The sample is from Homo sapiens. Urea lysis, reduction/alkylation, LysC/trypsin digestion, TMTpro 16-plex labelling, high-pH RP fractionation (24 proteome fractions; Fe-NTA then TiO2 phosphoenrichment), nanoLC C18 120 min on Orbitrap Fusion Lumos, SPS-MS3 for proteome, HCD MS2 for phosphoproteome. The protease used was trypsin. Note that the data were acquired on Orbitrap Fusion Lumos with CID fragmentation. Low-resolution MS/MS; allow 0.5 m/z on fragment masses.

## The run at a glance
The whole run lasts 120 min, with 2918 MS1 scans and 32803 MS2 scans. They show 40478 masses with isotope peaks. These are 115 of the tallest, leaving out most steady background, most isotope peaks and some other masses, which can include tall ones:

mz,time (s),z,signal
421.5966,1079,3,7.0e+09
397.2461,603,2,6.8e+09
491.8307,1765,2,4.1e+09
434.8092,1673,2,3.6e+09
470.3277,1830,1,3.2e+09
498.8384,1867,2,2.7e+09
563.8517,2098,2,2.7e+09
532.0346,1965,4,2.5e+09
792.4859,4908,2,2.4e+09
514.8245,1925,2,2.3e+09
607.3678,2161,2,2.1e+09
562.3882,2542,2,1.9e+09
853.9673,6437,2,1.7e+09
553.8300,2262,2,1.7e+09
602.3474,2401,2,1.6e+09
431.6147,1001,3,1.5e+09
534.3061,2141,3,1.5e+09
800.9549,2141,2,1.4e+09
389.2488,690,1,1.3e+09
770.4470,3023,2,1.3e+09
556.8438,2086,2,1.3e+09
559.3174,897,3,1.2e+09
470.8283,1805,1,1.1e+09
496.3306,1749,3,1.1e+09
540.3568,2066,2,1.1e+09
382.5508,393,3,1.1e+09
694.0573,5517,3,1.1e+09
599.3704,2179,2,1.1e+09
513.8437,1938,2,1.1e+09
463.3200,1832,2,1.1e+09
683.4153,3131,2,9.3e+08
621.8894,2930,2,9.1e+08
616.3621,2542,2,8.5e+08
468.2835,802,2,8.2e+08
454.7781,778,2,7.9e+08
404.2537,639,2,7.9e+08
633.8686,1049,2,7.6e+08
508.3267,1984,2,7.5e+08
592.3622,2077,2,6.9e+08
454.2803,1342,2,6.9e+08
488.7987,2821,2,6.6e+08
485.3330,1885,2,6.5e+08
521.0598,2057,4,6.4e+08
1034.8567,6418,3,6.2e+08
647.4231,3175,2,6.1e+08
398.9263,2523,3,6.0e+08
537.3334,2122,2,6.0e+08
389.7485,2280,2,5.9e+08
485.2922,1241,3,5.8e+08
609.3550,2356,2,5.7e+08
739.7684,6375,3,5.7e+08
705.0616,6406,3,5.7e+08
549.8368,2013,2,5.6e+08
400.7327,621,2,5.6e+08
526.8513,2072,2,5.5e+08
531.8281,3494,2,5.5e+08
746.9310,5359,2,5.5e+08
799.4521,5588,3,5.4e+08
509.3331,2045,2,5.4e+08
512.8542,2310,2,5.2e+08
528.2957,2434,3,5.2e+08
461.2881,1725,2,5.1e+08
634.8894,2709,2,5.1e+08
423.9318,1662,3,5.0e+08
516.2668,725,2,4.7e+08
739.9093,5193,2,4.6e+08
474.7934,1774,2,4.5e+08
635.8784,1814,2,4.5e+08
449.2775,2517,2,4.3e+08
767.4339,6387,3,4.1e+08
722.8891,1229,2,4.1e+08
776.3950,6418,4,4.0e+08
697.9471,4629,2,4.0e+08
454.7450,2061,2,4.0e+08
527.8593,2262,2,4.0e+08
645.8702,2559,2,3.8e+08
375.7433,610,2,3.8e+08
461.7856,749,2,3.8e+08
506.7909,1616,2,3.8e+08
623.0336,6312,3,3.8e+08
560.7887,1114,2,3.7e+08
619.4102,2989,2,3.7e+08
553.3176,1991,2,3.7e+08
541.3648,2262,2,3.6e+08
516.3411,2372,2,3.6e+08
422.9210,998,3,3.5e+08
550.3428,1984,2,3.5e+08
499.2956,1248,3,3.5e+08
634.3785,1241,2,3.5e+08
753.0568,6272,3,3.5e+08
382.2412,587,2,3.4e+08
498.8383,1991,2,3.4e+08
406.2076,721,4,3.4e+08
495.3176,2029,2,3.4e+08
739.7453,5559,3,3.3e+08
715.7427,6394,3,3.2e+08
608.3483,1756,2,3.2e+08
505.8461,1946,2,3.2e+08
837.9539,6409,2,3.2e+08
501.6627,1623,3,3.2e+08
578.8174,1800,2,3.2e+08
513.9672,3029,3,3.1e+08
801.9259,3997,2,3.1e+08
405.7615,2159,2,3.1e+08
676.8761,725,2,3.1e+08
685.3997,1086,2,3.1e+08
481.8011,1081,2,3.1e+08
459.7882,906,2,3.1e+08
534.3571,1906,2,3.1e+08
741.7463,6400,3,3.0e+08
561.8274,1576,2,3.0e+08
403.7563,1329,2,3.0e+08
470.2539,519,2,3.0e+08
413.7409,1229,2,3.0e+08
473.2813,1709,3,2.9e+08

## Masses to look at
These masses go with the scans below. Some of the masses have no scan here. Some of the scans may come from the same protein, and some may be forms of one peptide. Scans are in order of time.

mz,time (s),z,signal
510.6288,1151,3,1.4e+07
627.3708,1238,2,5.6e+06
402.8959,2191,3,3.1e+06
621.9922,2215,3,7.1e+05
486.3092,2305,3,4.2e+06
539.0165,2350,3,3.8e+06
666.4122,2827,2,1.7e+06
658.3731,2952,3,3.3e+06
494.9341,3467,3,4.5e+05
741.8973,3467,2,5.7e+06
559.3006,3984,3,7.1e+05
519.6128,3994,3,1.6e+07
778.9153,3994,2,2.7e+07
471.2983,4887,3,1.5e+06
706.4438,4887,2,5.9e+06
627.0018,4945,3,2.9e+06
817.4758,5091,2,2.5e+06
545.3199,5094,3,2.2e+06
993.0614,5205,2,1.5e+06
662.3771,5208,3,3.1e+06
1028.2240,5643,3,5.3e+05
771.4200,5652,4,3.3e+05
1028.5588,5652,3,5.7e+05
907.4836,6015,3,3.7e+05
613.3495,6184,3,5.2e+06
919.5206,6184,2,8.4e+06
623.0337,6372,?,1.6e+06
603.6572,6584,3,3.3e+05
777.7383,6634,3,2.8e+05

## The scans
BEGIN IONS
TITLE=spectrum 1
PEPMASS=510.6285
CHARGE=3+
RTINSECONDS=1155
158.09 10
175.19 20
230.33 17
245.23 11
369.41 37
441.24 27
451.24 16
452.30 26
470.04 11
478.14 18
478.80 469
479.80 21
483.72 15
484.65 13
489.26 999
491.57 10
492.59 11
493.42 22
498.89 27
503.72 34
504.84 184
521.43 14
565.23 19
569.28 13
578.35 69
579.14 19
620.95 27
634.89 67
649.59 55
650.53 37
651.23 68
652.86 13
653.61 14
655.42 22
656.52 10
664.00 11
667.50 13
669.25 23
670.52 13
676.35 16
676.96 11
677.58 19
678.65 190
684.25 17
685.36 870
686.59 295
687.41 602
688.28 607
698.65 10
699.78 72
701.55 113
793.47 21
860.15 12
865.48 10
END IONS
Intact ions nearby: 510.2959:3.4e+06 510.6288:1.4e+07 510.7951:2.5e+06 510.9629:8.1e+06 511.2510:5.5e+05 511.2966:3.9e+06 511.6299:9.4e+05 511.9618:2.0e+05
Hits:
- [+304.2071]-K[+304.2071]GSC[+57.0215]NLSR 0.98
Source protein: Glutamine--fructose-6-phosphate aminotransferase [isomerizing] 1 (GFPT1, Q06210)
Fragment ions: b3(2+) 441.24, y4 489.26, precursor-H2O(3+) 504.84, b5(2+) 578.35, b6(2+) 634.89, b7(2+) 678.65, y7 793.47

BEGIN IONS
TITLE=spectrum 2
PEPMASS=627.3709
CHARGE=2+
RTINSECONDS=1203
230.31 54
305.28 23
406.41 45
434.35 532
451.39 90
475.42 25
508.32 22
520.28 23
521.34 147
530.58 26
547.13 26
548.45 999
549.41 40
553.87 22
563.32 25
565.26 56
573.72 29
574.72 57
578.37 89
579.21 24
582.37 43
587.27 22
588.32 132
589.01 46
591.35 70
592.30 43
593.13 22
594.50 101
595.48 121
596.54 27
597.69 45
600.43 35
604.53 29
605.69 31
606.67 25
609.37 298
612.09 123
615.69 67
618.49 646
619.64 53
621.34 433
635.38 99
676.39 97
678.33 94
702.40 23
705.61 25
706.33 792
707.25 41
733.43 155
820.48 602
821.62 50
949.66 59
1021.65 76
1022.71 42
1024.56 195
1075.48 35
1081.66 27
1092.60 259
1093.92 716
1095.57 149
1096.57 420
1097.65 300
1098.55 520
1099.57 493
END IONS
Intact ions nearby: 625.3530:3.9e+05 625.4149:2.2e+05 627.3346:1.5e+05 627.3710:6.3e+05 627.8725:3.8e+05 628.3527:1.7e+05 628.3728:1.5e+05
Hits:
- [+304.2071]-ESGGAPK[+304.2071] 0.99
Source protein: HAUS augmin-like complex subunit 8 (HAUS8, Q9BT25)
Fragment ions: a1 406.41, b1 434.35, y1 451.39, b2 521.34, y2 548.45, y2 M+1 549.41, b3 578.37, b3 M+1 579.21, precursor-H2O(2+) 618.49, b4 635.38, y4 676.39, b5 706.33, b5 M+1 707.25, y5 733.43, y6 820.48, y6 M+1 821.62

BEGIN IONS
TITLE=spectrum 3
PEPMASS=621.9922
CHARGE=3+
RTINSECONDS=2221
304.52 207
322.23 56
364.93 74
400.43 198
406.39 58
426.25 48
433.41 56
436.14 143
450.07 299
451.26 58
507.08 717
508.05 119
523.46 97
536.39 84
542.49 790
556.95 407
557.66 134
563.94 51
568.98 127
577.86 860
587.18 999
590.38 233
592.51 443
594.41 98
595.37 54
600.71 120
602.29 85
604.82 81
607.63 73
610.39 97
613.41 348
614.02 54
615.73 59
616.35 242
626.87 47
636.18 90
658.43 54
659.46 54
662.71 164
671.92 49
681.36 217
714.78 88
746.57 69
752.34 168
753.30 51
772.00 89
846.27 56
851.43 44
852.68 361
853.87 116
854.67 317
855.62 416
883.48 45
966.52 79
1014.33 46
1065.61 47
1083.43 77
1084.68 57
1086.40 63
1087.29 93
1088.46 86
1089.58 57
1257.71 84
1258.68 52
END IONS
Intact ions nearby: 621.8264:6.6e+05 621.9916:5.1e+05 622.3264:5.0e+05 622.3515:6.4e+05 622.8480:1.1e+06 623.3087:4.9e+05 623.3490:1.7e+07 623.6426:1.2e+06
Hits:
- [+304.2071]-HSAQAVDVASASNFR 0.99
Source protein: Aminopeptidase B (RNPEP, Q9H4A4)
Fragment ions: y2 322.23, b4(2+) 364.93, b5(2+) 400.43, y8(2+) 426.25, y3 436.14, b6(2+) 450.07, b7(2+) 507.08, y4 523.46, b8(2+) 556.95, y11(2+) 568.98, b9(2+) 592.51, y5 594.41, precursor-H2O(3+) 616.35, b10-H2O(2+) 626.87, b10(2+) 636.18, y13-H2O(2+) 659.46, y6 681.36, b12(2+) 714.78, y7 752.34, y7 M+1 753.30, b13(2+) 772.00, y8 851.43, y9 966.52, y10 1065.61

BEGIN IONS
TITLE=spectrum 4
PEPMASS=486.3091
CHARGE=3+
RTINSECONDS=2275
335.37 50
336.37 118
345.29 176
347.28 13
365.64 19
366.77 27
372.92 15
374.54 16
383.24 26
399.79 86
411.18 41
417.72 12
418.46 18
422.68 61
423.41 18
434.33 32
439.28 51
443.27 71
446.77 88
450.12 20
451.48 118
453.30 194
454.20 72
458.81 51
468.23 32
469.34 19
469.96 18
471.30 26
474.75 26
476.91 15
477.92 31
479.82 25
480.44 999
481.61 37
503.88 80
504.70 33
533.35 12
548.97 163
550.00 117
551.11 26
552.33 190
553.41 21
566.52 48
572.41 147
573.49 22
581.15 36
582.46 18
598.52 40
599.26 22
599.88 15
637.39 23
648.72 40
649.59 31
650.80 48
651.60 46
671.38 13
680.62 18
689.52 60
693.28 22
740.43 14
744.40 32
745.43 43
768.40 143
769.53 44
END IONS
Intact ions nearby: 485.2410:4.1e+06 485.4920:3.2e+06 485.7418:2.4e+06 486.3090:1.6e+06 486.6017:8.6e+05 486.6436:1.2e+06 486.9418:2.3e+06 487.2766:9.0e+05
Hits:
- [+304.2071]-GPLPVHTK[+304.2071] 0.95
Source protein: Isoform 2 of NADH dehydrogenase [ubiquinone] flavoprotein 3, mitochondrial (NDUFV3, P56181-2)
Fragment ions: y3(2+) 345.29, y1 451.48, b6(2+) 453.30, precursor-H2O(3+) 480.44, b7(2+) 503.88, y2 552.33, y2 M+1 553.41, b3 572.41, b3 M+1 573.49, y3 689.52, b5 768.40, b5 M+1 769.53

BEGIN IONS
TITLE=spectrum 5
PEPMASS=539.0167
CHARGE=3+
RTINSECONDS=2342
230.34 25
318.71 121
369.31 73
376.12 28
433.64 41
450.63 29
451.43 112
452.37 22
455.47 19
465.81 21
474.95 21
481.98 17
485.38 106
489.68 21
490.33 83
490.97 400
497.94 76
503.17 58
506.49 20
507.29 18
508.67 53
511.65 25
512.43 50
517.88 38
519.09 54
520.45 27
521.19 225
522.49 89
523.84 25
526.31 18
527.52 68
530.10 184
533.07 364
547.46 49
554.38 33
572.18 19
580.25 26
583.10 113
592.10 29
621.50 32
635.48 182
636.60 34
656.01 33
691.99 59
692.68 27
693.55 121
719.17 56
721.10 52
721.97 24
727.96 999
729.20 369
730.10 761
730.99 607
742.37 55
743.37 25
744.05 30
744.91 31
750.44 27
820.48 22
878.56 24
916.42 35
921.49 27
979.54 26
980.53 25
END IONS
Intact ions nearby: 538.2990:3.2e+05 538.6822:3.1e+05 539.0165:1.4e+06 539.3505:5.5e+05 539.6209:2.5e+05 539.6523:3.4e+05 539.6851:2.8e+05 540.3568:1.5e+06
Hits:
- [+304.2071]-GAK[+304.2071]DIAK[+304.2071] 0.55
Source protein: Synaptic vesicle glycoprotein 2A (SV2A, Q7L0J3), if the peptide is right
Fragment ions: y3(2+) 318.71, y1 451.43, y1 M+1 452.37, b4(2+) 490.97, y2 522.49, precursor-H2O(3+) 533.07, b5(2+) 547.46, b6(2+) or y5-H2O(2+) 583.10, y5(2+) 592.10, y3 635.48, y3 M+1 636.60, y4 750.44

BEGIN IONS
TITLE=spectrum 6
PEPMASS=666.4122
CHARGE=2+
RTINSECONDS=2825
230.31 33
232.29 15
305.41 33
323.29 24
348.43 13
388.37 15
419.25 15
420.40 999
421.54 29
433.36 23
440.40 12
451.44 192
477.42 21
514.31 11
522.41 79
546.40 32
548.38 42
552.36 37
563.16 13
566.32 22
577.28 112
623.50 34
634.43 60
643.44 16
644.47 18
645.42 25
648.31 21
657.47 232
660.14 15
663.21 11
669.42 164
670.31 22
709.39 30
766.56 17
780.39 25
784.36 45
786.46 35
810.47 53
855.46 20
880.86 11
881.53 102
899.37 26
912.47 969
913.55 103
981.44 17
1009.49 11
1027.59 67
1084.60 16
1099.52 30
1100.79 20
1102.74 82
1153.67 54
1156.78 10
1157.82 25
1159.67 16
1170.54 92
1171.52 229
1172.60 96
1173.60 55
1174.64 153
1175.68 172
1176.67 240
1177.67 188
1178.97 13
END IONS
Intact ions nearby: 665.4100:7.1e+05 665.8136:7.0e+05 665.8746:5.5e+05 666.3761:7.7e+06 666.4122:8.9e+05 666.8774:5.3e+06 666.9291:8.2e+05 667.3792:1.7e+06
Hits:
- [+304.2071]-GALYATK[+304.2071] 0.90
Source protein: Tetratricopeptide repeat protein 14 (TTC14, Q96N46)
Fragment ions: y1 451.44, b3 546.40, y2 552.36, y3 623.50, precursor-H2O(2+) 657.47, b4 709.39, b5 780.39, y4 786.46, b6 881.53

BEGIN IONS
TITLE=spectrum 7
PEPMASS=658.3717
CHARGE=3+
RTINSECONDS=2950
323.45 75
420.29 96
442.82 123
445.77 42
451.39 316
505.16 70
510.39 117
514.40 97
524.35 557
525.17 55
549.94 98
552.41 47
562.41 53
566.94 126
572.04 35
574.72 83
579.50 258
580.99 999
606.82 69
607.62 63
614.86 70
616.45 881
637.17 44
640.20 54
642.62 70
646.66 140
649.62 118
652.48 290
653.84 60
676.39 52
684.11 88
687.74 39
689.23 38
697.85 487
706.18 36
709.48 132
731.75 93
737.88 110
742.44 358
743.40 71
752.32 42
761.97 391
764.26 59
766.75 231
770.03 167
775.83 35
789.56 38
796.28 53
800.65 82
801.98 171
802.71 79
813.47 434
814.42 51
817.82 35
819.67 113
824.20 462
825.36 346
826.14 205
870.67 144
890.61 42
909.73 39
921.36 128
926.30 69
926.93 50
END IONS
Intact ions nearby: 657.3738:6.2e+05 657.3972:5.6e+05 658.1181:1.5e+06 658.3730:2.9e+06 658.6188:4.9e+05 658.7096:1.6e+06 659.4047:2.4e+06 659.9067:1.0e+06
Hits:
- [+304.2071]-ISHQNYIAYQK[+304.2071] 0.99
Source protein: Ubiquitin carboxyl-terminal hydrolase 48 (USP48, Q86UV5)
Fragment ions: b5(2+) 442.82, y1 451.39, b6(2+) 524.35, y2 579.50, b7(2+) 580.99, b8(2+) 616.45, precursor-H2O(3+) 652.48, b9(2+) 697.85, y3 742.44, y3 M+1 743.40, b10(2+) 761.97, y4 813.47, y4 M+1 814.42

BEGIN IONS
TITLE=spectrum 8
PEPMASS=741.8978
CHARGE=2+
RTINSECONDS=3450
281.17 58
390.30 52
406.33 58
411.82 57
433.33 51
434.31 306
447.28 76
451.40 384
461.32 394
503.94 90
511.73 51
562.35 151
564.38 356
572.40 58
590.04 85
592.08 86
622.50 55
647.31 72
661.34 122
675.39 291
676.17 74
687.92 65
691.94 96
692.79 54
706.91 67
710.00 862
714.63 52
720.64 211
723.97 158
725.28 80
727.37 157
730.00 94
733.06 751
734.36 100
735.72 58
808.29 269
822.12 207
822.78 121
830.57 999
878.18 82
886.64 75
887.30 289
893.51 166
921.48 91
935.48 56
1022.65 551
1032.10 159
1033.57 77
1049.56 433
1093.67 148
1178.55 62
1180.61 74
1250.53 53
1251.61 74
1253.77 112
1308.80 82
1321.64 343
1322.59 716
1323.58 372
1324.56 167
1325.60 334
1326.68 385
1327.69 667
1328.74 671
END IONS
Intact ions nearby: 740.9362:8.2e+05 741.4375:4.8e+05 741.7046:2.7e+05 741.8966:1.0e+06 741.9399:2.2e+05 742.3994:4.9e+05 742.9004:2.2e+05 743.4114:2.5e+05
Hits:
- [+304.2071]-EQLFAEASGAR 0.99
Source protein: von Willebrand factor A domain-containing protein 1 (VWA1, Q6PCB0)
Fragment ions: y4 390.30, a1 406.33, b1 434.31, y5 461.32, b2 562.35, y6-H2O 572.40, a3 647.31, y7 661.34, b3 675.39, precursor-H2O(2+) 733.06, y8 808.29, b5 893.51, y9 921.48, b6 1022.65, y10 1049.56, b7 1093.67, b8 1180.61, b10 1308.80

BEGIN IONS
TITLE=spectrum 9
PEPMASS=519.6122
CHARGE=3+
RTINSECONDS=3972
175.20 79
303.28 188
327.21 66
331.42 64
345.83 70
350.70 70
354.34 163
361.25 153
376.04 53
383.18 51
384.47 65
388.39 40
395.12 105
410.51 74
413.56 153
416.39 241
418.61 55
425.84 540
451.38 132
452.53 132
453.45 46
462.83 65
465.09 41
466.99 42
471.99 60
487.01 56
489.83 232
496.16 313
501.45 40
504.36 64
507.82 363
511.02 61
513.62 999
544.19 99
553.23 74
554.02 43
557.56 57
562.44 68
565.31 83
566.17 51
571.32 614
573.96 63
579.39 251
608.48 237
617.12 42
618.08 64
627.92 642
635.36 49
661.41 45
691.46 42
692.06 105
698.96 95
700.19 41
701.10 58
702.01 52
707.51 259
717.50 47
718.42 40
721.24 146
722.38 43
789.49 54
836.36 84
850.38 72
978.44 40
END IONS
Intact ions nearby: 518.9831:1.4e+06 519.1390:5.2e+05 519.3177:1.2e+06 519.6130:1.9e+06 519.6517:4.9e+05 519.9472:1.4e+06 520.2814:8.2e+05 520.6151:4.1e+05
Hits:
- [+304.2071]-SSELEQYLQR 0.99
Source protein: Switch-associated protein 70 (SWAP70, Q9UH65)
Fragment ions: y1 175.20, y2 303.28, y5(2+) 354.34, b4(2+) 361.25, y3 416.39, b5(2+) 425.84, a2 451.38, b6(2+) 489.83, precursor-H2O(3+) 513.62, b7(2+) 571.32, y4 579.39, b3 608.48, b8(2+) 627.92, b9(2+) 692.06, y5 707.51, y6 836.36

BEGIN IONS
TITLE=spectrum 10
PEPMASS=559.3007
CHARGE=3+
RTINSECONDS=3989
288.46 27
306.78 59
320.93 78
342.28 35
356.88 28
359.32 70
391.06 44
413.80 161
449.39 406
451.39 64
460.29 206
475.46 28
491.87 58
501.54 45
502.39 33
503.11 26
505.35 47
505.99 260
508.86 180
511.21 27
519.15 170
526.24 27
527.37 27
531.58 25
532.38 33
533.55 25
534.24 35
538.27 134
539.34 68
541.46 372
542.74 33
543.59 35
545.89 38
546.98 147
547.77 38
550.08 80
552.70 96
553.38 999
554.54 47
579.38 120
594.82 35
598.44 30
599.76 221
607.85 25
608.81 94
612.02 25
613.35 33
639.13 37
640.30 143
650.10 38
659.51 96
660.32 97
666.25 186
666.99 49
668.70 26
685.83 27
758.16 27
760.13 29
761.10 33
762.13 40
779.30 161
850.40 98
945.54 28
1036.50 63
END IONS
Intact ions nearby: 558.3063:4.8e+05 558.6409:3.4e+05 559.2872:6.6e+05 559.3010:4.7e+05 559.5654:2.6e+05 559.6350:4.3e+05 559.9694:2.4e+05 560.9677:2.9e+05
Hits:
- [+304.2071]-TPHWALFGASER 0.99
Source protein: S-adenosyl-L-methionine-dependent tRNA 4-demethylwyosine synthase TYW1 (TYW1, Q9NV66)
Fragment ions: y3 391.06, b4(2+) 413.80, b5(2+) 449.39, b6(2+) 505.99, y5 519.15, precursor-H2O(3+) 553.38, b7(2+) 579.38, b8(2+) 607.85, b3 640.30, y6 666.25, y7 779.30, y8 850.40, y9 1036.50

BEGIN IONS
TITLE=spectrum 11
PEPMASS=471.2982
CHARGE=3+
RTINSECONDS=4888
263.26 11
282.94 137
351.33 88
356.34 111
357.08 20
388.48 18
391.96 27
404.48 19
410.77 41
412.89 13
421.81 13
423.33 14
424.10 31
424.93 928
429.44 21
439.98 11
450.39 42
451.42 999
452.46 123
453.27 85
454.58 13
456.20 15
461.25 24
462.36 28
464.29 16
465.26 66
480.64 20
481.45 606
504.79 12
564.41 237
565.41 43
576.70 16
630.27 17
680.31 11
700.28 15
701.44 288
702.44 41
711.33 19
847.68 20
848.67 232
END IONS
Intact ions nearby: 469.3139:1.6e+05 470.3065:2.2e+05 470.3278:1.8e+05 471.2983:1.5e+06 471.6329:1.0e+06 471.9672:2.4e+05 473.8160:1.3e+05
Hits:
- [+304.2071]-VPEAFLK[+304.2071] 0.98
Source protein: NAD(P)H oxidoreductase RTN4IP1, mitochondrial (RTN4IP1, Q8WWV3)
Fragment ions: y2(2+) 282.94, b4(2+) 351.33, y3(2+) 356.34, y4(2+) 391.96, b5(2+) 424.93, y1 451.42, y1 M+1 452.46, b6(2+) 481.45, y2 564.41, y2 M+1 565.41, b4 701.44, b4 M+1 702.44, b5 848.67

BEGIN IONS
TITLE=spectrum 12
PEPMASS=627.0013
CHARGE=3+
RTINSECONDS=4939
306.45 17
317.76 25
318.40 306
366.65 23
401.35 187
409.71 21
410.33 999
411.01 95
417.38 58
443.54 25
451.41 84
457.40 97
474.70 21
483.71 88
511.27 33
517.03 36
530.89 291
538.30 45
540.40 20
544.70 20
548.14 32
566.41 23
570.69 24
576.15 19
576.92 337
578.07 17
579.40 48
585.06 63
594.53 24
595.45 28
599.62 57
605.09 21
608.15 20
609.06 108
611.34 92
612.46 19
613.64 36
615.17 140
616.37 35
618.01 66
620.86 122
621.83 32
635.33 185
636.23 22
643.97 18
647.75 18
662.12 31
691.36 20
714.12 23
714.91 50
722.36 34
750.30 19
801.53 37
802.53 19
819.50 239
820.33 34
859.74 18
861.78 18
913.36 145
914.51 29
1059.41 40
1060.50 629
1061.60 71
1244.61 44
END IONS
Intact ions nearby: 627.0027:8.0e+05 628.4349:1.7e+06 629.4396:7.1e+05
Hits:
- [+304.2071]-GIC[+57.0215]DYFPSPSK[+304.2071] 0.99
Source protein: Ankyrin repeat and LEM domain-containing protein 2 (ANKLE2, Q86XL3)
Fragment ions: y3(2+) or b3(2+) 318.40, y5-H2O(2+) 401.35, y5(2+) 410.33, y1 451.41, b5(2+) 457.40, y6(2+) 483.71, b6(2+) 530.89, y2 538.30, b7(2+) 579.40, b3 or y3 635.33, b10(2+) 714.91, y5 819.50, y5 M+1 820.33, b5 913.36, b5 M+1 914.51, b6 1060.50, b6 M+1 1061.60

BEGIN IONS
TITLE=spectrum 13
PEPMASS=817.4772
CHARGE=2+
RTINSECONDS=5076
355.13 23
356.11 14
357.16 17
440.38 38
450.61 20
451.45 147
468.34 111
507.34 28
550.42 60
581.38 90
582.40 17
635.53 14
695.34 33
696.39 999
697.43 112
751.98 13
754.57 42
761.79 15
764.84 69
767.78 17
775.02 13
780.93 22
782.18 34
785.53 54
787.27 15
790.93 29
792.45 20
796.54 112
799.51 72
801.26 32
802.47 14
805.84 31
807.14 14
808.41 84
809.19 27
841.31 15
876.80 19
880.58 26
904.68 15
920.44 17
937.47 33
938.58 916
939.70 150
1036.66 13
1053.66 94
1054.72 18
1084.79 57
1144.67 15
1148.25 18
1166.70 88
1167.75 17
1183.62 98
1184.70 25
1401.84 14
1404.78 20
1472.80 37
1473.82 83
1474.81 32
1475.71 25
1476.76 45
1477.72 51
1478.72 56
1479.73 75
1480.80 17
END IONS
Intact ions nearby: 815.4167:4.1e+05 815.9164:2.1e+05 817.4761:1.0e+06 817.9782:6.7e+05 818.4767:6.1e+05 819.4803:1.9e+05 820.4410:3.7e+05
Hits:
- [+304.2071]-YIDPSGFVK[+304.2071] 0.99
Source protein: Ubiquitin carboxyl-terminal hydrolase 48 (USP48, Q86UV5)
Fragment ions: a1 440.38, y1 451.45, b1 468.34, y2 550.42, b2 581.38, b2 M+1 582.40, b3 696.39, y4 754.57, precursor-H2O(2+) 808.41, b5 880.58, b6 937.47, y6 938.58, y6 M+1 939.70, y7 1053.66, y7 M+1 1054.72, b7 1084.79, y8 1166.70, y8 M+1 1167.75, b8 1183.62, b8 M+1 1184.70

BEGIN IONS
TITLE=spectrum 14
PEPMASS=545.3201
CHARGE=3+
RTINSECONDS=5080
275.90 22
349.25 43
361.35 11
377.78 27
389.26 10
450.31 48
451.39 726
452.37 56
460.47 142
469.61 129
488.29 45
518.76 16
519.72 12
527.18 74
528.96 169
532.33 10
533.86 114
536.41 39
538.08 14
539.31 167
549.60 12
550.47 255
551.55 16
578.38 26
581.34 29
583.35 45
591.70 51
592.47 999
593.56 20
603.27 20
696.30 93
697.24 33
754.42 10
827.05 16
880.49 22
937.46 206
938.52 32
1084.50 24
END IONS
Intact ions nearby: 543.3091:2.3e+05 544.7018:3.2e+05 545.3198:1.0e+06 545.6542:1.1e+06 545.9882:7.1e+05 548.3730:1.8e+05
The same neutral mass as scan 13, in a different charge state and at about the same time. Shared peaks include that scan's b2, b3, b5, b6, b7, y1, y2 and y4.
Hits:
- [+304.2071]-YIDPSGFVK[+304.2071] 0.99
Source protein: Ubiquitin carboxyl-terminal hydrolase 48 (USP48, Q86UV5)
Fragment ions: y2(2+) 275.90, y3(2+) 349.25, y4(2+) 377.78, y1 451.39, y1 M+1 452.37, b6-H2O(2+) 460.47, y6(2+) or b6(2+) 469.61, y7(2+) 527.18, b7-H2O(2+) 533.86, precursor-H2O(3+) 539.31, y2 550.47, y2 M+1 551.55, b2 581.34, b8-H2O(2+) 583.35, b8(2+) 592.47, b3 696.30, b3 M+1 697.24, y4 754.42, b5 880.49, b6 937.46, b7 1084.50

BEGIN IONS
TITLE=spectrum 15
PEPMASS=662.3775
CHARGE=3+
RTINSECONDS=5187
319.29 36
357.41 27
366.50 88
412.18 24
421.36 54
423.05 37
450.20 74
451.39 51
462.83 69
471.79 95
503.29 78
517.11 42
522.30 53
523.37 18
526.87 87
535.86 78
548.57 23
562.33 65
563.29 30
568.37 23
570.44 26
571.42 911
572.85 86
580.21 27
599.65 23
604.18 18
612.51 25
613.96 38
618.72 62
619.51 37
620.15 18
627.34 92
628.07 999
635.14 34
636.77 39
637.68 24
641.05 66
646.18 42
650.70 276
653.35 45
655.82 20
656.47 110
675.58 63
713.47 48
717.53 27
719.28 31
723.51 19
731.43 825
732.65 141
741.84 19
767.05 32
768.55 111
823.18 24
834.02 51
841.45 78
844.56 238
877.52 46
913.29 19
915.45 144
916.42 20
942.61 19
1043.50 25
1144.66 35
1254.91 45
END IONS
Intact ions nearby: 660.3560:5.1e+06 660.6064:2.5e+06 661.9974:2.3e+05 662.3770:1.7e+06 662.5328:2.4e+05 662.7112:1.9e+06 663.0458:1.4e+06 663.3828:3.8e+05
Hits:
- [+304.2071]-PTPIQTQAIPAIMSGR 0.99
Source protein: Probable ATP-dependent RNA helicase DDX46 (DDX46, Q7L014)
Fragment ions: y3 319.29, y7(2+) 366.50, y4 450.20, b6(2+) 471.79, b2 503.29, y10(2+) 522.30, b8-H2O(2+) 562.33, b8(2+) 571.42, y11(2+) 572.85, b9(2+) 628.07, y12(2+) 636.77, precursor-H2O(3+) 656.47, b4 713.47, y7 731.43, b12(2+) 768.55, b13(2+) 834.02, b5 841.45, y8 844.56, b14(2+) 877.52, y9 915.45, y9 M+1 916.42, b6 942.61, y10 1043.50, y11 1144.66

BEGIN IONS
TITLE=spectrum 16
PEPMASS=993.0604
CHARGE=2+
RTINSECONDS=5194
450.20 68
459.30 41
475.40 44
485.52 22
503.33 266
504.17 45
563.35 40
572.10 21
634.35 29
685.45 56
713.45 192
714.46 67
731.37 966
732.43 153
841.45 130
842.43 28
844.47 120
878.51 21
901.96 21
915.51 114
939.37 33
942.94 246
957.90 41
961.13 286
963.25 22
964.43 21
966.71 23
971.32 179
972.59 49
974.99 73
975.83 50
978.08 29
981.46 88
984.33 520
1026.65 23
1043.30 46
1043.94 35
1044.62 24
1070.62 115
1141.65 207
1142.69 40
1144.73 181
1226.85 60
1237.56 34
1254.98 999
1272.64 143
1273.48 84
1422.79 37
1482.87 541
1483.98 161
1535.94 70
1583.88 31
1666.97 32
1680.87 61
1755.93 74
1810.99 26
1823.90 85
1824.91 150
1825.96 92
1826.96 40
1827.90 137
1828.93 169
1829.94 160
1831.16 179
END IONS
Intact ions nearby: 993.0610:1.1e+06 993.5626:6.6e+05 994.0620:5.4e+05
The same neutral mass as scan 15, in a different charge state and at about the same time. The peaks in common include that scan's b2, b4, b5, y4, y7, y8, y9 and y11.
Hits:
- [+304.2071]-PTPIQTQAIPAIMSGR 0.99
Source protein: Probable ATP-dependent RNA helicase DDX46 (DDX46, Q7L014)
Fragment ions: y4 450.20, a2 475.40, b2 503.33, b2 M+1 504.17, y5 563.35, y6 634.35, a4 685.45, b4 713.45, y7 731.37, y7 M+1 732.43, b5 841.45, b5 M+1 842.43, y8 844.47, y9 915.51, precursor-H2O(2+) 984.33, y10-NH3 1026.65, b7 1070.62, b8 1141.65, b8 M+1 1142.69, y11 1144.73, y12 1272.64, y12 M+1 1273.48, b11 1422.79, y14 1482.87, y14 M+1 1483.98, b12 1535.94, y15 1583.88, b13 1666.97, b15 1810.99

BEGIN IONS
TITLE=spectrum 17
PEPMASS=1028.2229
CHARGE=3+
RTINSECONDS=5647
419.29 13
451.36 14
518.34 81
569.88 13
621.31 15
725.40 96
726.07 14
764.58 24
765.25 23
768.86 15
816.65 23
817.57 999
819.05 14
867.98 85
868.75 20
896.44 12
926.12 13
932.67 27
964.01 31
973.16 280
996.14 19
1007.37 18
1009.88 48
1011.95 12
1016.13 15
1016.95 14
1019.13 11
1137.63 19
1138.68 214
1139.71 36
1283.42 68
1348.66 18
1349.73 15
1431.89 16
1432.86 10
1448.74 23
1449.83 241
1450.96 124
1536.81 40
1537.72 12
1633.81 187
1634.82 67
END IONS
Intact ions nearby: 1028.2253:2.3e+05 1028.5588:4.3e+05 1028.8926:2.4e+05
Hits:
- [+304.2071]-NVPPPSIEPLTPPPQYDEVQEK[+304.2071] 0.90
Source protein: Transmembrane protein 51 (TMEM51, Q9NW97)
Fragment ions: b1 419.29, y1 451.36, b2 518.34, b11(2+) 725.40, y11(2+) 817.57, y12(2+) 867.98, y14-H2O(2+) 964.01, y14(2+) 973.16, b8 1138.68, b8 M+1 1139.71, y20(2+) 1283.42, b11 1449.83, b11 M+1 1450.96, y10 1536.81, y10 M+1 1537.72, y11 1633.81, y11 M+1 1634.82

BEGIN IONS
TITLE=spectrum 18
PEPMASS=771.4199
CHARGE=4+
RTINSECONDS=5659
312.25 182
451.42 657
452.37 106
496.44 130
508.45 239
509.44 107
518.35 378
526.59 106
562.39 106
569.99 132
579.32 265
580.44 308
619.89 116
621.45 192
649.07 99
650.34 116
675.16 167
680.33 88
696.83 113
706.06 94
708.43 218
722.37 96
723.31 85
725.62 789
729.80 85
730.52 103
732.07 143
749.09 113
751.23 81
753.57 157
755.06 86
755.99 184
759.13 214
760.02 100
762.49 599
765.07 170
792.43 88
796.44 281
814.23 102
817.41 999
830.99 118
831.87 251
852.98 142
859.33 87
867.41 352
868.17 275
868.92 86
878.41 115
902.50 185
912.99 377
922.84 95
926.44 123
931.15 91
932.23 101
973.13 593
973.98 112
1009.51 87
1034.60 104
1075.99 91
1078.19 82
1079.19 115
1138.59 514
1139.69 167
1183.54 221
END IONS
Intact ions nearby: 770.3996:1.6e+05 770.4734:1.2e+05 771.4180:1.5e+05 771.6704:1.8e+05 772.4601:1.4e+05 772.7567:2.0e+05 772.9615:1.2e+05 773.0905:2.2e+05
The same neutral mass as scan 17, at another charge and at about the same time. Shared peaks include scan 17's b2, b11(2+), y1, y11(2+) and y14(2+).
Hits:
- [+304.2071]-NVPPPSIEPLTPPPQYDEVQEK[+304.2071] 0.90
Source protein: Transmembrane protein 51 (TMEM51, Q9NW97)
Fragment ions: y1 451.42, y1 M+1 452.37, b2 518.35, y2-H2O 562.39, y2 580.44, y3 708.43, b11(2+) 725.62, y11(2+) 817.41, y14(2+) 973.13, b7 1009.51, y6-NH3 1034.60, b8 or b18(2+) 1138.59

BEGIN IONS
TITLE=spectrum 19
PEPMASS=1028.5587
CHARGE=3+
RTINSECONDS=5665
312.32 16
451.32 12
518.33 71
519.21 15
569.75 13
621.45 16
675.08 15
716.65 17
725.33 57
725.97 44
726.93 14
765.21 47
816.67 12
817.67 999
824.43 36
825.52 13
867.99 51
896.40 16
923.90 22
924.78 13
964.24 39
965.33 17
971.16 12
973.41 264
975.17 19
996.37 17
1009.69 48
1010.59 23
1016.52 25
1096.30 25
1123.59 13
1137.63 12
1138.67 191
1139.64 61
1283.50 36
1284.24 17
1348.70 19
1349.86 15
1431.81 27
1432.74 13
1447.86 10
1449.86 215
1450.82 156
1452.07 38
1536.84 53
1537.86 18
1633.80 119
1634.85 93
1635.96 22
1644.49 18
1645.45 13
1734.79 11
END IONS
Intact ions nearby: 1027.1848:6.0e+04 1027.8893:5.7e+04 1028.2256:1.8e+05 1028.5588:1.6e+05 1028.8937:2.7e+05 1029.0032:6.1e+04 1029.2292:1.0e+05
Hits:
- [+304.2071]-NVPPPSIEPLTPPPQYDEVQEK[+304.2071] selected as M+1 0.90
Source protein: Transmembrane protein 51 (TMEM51, Q9NW97)
Fragment ions: b2 518.33, b2 M+1 519.21, b11(2+) 725.33, b12-H2O(2+) 765.21, y11(2+) 817.67, y12(2+) 867.99, y14-H2O(2+) 964.24, y14(2+) 973.41, b7 1009.69, b7 M+1 1010.59, b16(2+) 1016.52, b8 1138.67, b8 M+1 1139.64, y20(2+) 1283.50, b11-H2O 1431.81, b11-H2O M+1 1432.74, b11 1449.86, b11 M+1 1450.82, y10 1536.84, y10 M+1 1537.86, y11 1633.80, y11 M+1 1634.85

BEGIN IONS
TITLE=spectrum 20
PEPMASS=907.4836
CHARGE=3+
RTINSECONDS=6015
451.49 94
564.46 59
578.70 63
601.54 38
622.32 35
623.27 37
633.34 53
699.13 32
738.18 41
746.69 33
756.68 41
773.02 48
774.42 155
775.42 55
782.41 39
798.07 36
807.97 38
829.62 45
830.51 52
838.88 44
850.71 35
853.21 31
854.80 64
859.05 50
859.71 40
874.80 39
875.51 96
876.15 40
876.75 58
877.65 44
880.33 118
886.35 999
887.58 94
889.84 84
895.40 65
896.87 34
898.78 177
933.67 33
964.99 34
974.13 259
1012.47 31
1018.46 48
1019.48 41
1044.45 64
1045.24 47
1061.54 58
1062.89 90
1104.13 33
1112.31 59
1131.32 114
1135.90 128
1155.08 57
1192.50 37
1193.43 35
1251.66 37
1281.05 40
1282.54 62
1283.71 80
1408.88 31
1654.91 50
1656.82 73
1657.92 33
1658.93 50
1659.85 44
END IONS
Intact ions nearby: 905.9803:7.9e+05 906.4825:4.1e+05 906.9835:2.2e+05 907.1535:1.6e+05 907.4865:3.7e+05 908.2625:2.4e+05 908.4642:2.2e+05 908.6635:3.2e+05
Hits:
- [+304.2071]-NVDLLSDM[+15.9949]VQ[+0.9840]EHDEPILK[+304.2071] 0.80
Source protein: Nucleosome assembly protein 1-like 1 (NAP1L1, P55209), if the peptide is right
Fragment ions: y1 451.49, y2 564.46, b3 633.34, y4 or b11-H2O(2+) 774.42, y11(2+) 830.51, b5 859.71, y5-NH3 886.35, b14(2+) 974.13, b7 1061.54, b17(2+) 1135.90

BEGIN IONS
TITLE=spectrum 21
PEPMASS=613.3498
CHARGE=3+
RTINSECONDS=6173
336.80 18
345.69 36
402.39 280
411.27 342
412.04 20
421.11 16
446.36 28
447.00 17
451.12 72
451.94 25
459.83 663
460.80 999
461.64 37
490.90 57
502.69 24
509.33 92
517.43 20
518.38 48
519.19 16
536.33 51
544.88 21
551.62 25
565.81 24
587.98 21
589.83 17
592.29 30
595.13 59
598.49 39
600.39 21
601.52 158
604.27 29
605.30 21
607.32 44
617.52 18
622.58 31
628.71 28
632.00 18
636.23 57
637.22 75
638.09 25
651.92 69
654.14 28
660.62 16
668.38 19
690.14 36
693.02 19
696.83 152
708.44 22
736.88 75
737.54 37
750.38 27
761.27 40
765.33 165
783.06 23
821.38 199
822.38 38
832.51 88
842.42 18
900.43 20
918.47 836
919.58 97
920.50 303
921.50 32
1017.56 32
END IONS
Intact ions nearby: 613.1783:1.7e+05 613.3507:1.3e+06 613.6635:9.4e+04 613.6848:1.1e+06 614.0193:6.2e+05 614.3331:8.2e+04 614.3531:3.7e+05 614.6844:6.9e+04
Hits:
- [+304.2071]-TQSSLVPALTDFVR 0.99
Source protein: Protein CutA (CUTA, O60888)
Fragment ions: y7(2+) 411.27, y8(2+) 459.83, b6(2+) 460.80, y9(2+) or b7(2+) 509.33, y4 536.33, b8(2+) 544.88, y10(2+) 565.81, b9(2+) 601.52, b3-NH3 604.27, y5 637.22, y5 M+1 638.09, b10(2+) 651.92, y6 750.38, y7 or b5 821.38, b13(2+) 832.51, y8 918.47, y8 M+1 919.58, b6 920.50, b6 M+1 921.50

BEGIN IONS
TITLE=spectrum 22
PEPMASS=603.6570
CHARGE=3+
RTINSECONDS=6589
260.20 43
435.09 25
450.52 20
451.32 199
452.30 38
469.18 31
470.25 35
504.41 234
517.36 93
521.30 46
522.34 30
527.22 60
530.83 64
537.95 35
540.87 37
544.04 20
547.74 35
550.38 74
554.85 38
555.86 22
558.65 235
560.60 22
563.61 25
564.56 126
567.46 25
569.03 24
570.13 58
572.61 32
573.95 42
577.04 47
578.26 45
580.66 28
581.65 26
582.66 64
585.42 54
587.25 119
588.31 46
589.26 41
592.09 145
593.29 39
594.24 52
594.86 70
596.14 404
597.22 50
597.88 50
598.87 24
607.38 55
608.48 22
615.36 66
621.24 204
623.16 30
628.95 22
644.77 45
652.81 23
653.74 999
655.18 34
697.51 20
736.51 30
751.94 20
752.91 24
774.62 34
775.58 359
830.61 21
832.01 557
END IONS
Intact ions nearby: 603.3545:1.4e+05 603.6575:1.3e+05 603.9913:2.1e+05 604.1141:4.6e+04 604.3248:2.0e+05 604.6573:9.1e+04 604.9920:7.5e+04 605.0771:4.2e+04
Hits: no confident match

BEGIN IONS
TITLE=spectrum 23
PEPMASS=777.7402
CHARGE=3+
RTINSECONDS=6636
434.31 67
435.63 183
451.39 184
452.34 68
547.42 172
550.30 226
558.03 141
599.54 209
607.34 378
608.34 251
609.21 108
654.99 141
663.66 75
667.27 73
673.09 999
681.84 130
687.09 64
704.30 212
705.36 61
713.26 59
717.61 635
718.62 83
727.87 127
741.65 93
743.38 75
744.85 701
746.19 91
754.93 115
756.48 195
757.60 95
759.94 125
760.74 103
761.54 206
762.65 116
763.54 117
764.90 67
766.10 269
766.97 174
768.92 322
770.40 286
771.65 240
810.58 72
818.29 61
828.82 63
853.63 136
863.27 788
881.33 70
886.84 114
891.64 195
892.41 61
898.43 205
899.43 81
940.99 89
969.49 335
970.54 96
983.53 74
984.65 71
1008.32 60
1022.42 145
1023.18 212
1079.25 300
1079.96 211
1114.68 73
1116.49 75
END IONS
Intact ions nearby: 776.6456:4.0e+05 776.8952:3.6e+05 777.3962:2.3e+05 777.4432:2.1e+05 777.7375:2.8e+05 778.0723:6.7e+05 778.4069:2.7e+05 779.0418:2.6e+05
Hits:
- [+304.2071]-ELPEPLMTFAQYGDFLR 0.99
Source protein: Unconventional myosin-IXb (MYO9B, Q13459)
Fragment ions: b1 434.31, b2 547.42, y4 550.30, b8-H2O(2+) 599.54, y5 607.34, b9-H2O(2+) 673.09, b9(2+) 681.84, b10(2+) 717.61, y6 770.40, b12(2+) 863.27, b13(2+) 891.64, y7 898.43, y7 M+1 899.43, y8 969.49, y8 M+1 970.54, b6 983.53, b16(2+) 1079.25, b7 1114.68, y9 1116.49

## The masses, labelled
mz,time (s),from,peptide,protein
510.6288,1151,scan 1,[+304.2071]-K[+304.2071]GSC[+57.0215]NLSR,GFPT1
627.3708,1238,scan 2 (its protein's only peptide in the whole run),[+304.2071]-ESGGAPK[+304.2071],HAUS8 (rests on one peptide)
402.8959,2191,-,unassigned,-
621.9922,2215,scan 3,[+304.2071]-HSAQAVDVASASNFR,RNPEP
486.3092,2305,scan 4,[+304.2071]-GPLPVHTK[+304.2071],NDUFV3
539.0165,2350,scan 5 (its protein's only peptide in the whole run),[+304.2071]-GAK[+304.2071]DIAK[+304.2071] (uncertain),"SV2A, if the peptide is right (rests on one peptide)"
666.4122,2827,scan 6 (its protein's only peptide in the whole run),[+304.2071]-GALYATK[+304.2071],TTC14 (rests on one peptide)
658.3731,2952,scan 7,[+304.2071]-ISHQNYIAYQK[+304.2071],USP48
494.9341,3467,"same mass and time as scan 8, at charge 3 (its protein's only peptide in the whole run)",[+304.2071]-EQLFAEASGAR,VWA1 (rests on one peptide)
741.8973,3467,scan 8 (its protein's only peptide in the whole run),[+304.2071]-EQLFAEASGAR,VWA1 (rests on one peptide)
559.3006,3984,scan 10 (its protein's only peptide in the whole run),[+304.2071]-TPHWALFGASER,TYW1 (rests on one peptide)
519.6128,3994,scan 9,[+304.2071]-SSELEQYLQR,SWAP70
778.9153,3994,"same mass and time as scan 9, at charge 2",[+304.2071]-SSELEQYLQR,SWAP70
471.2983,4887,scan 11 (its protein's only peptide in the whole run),[+304.2071]-VPEAFLK[+304.2071],RTN4IP1 (rests on one peptide)
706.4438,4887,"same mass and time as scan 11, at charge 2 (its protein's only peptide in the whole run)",[+304.2071]-VPEAFLK[+304.2071],RTN4IP1 (rests on one peptide)
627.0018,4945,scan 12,[+304.2071]-GIC[+57.0215]DYFPSPSK[+304.2071],ANKLE2
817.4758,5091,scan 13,[+304.2071]-YIDPSGFVK[+304.2071],USP48
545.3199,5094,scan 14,[+304.2071]-YIDPSGFVK[+304.2071],USP48
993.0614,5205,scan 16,[+304.2071]-PTPIQTQAIPAIMSGR,DDX46
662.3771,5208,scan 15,[+304.2071]-PTPIQTQAIPAIMSGR,DDX46
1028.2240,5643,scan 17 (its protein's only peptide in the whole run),[+304.2071]-NVPPPSIEPLTPPPQYDEVQEK[+304.2071],TMEM51 (rests on one peptide)
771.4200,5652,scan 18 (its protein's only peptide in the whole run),[+304.2071]-NVPPPSIEPLTPPPQYDEVQEK[+304.2071],TMEM51 (rests on one peptide)
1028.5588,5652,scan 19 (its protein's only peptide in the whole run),[+304.2071]-NVPPPSIEPLTPPPQYDEVQEK[+304.2071] selected as M+1,TMEM51 (rests on one peptide)
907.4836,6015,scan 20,[+304.2071]-NVDLLSDM[+15.9949]VQ[+0.9840]EHDEPILK[+304.2071] (uncertain),"NAP1L1, if the peptide is right"
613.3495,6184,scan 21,[+304.2071]-TQSSLVPALTDFVR,CUTA
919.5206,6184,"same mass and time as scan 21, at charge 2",[+304.2071]-TQSSLVPALTDFVR,CUTA
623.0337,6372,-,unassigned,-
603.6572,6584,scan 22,unassigned,-
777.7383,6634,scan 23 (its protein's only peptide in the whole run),[+304.2071]-ELPEPLMTFAQYGDFLR,MYO9B (rests on one peptide)

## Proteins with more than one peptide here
- Scans 7, 13 and 14: 2 peptides of Ubiquitin carboxyl-terminal hydrolase 48 (USP48, Q86UV5). These scans cover residues 162-170 and 919-929 of its 1035 residues.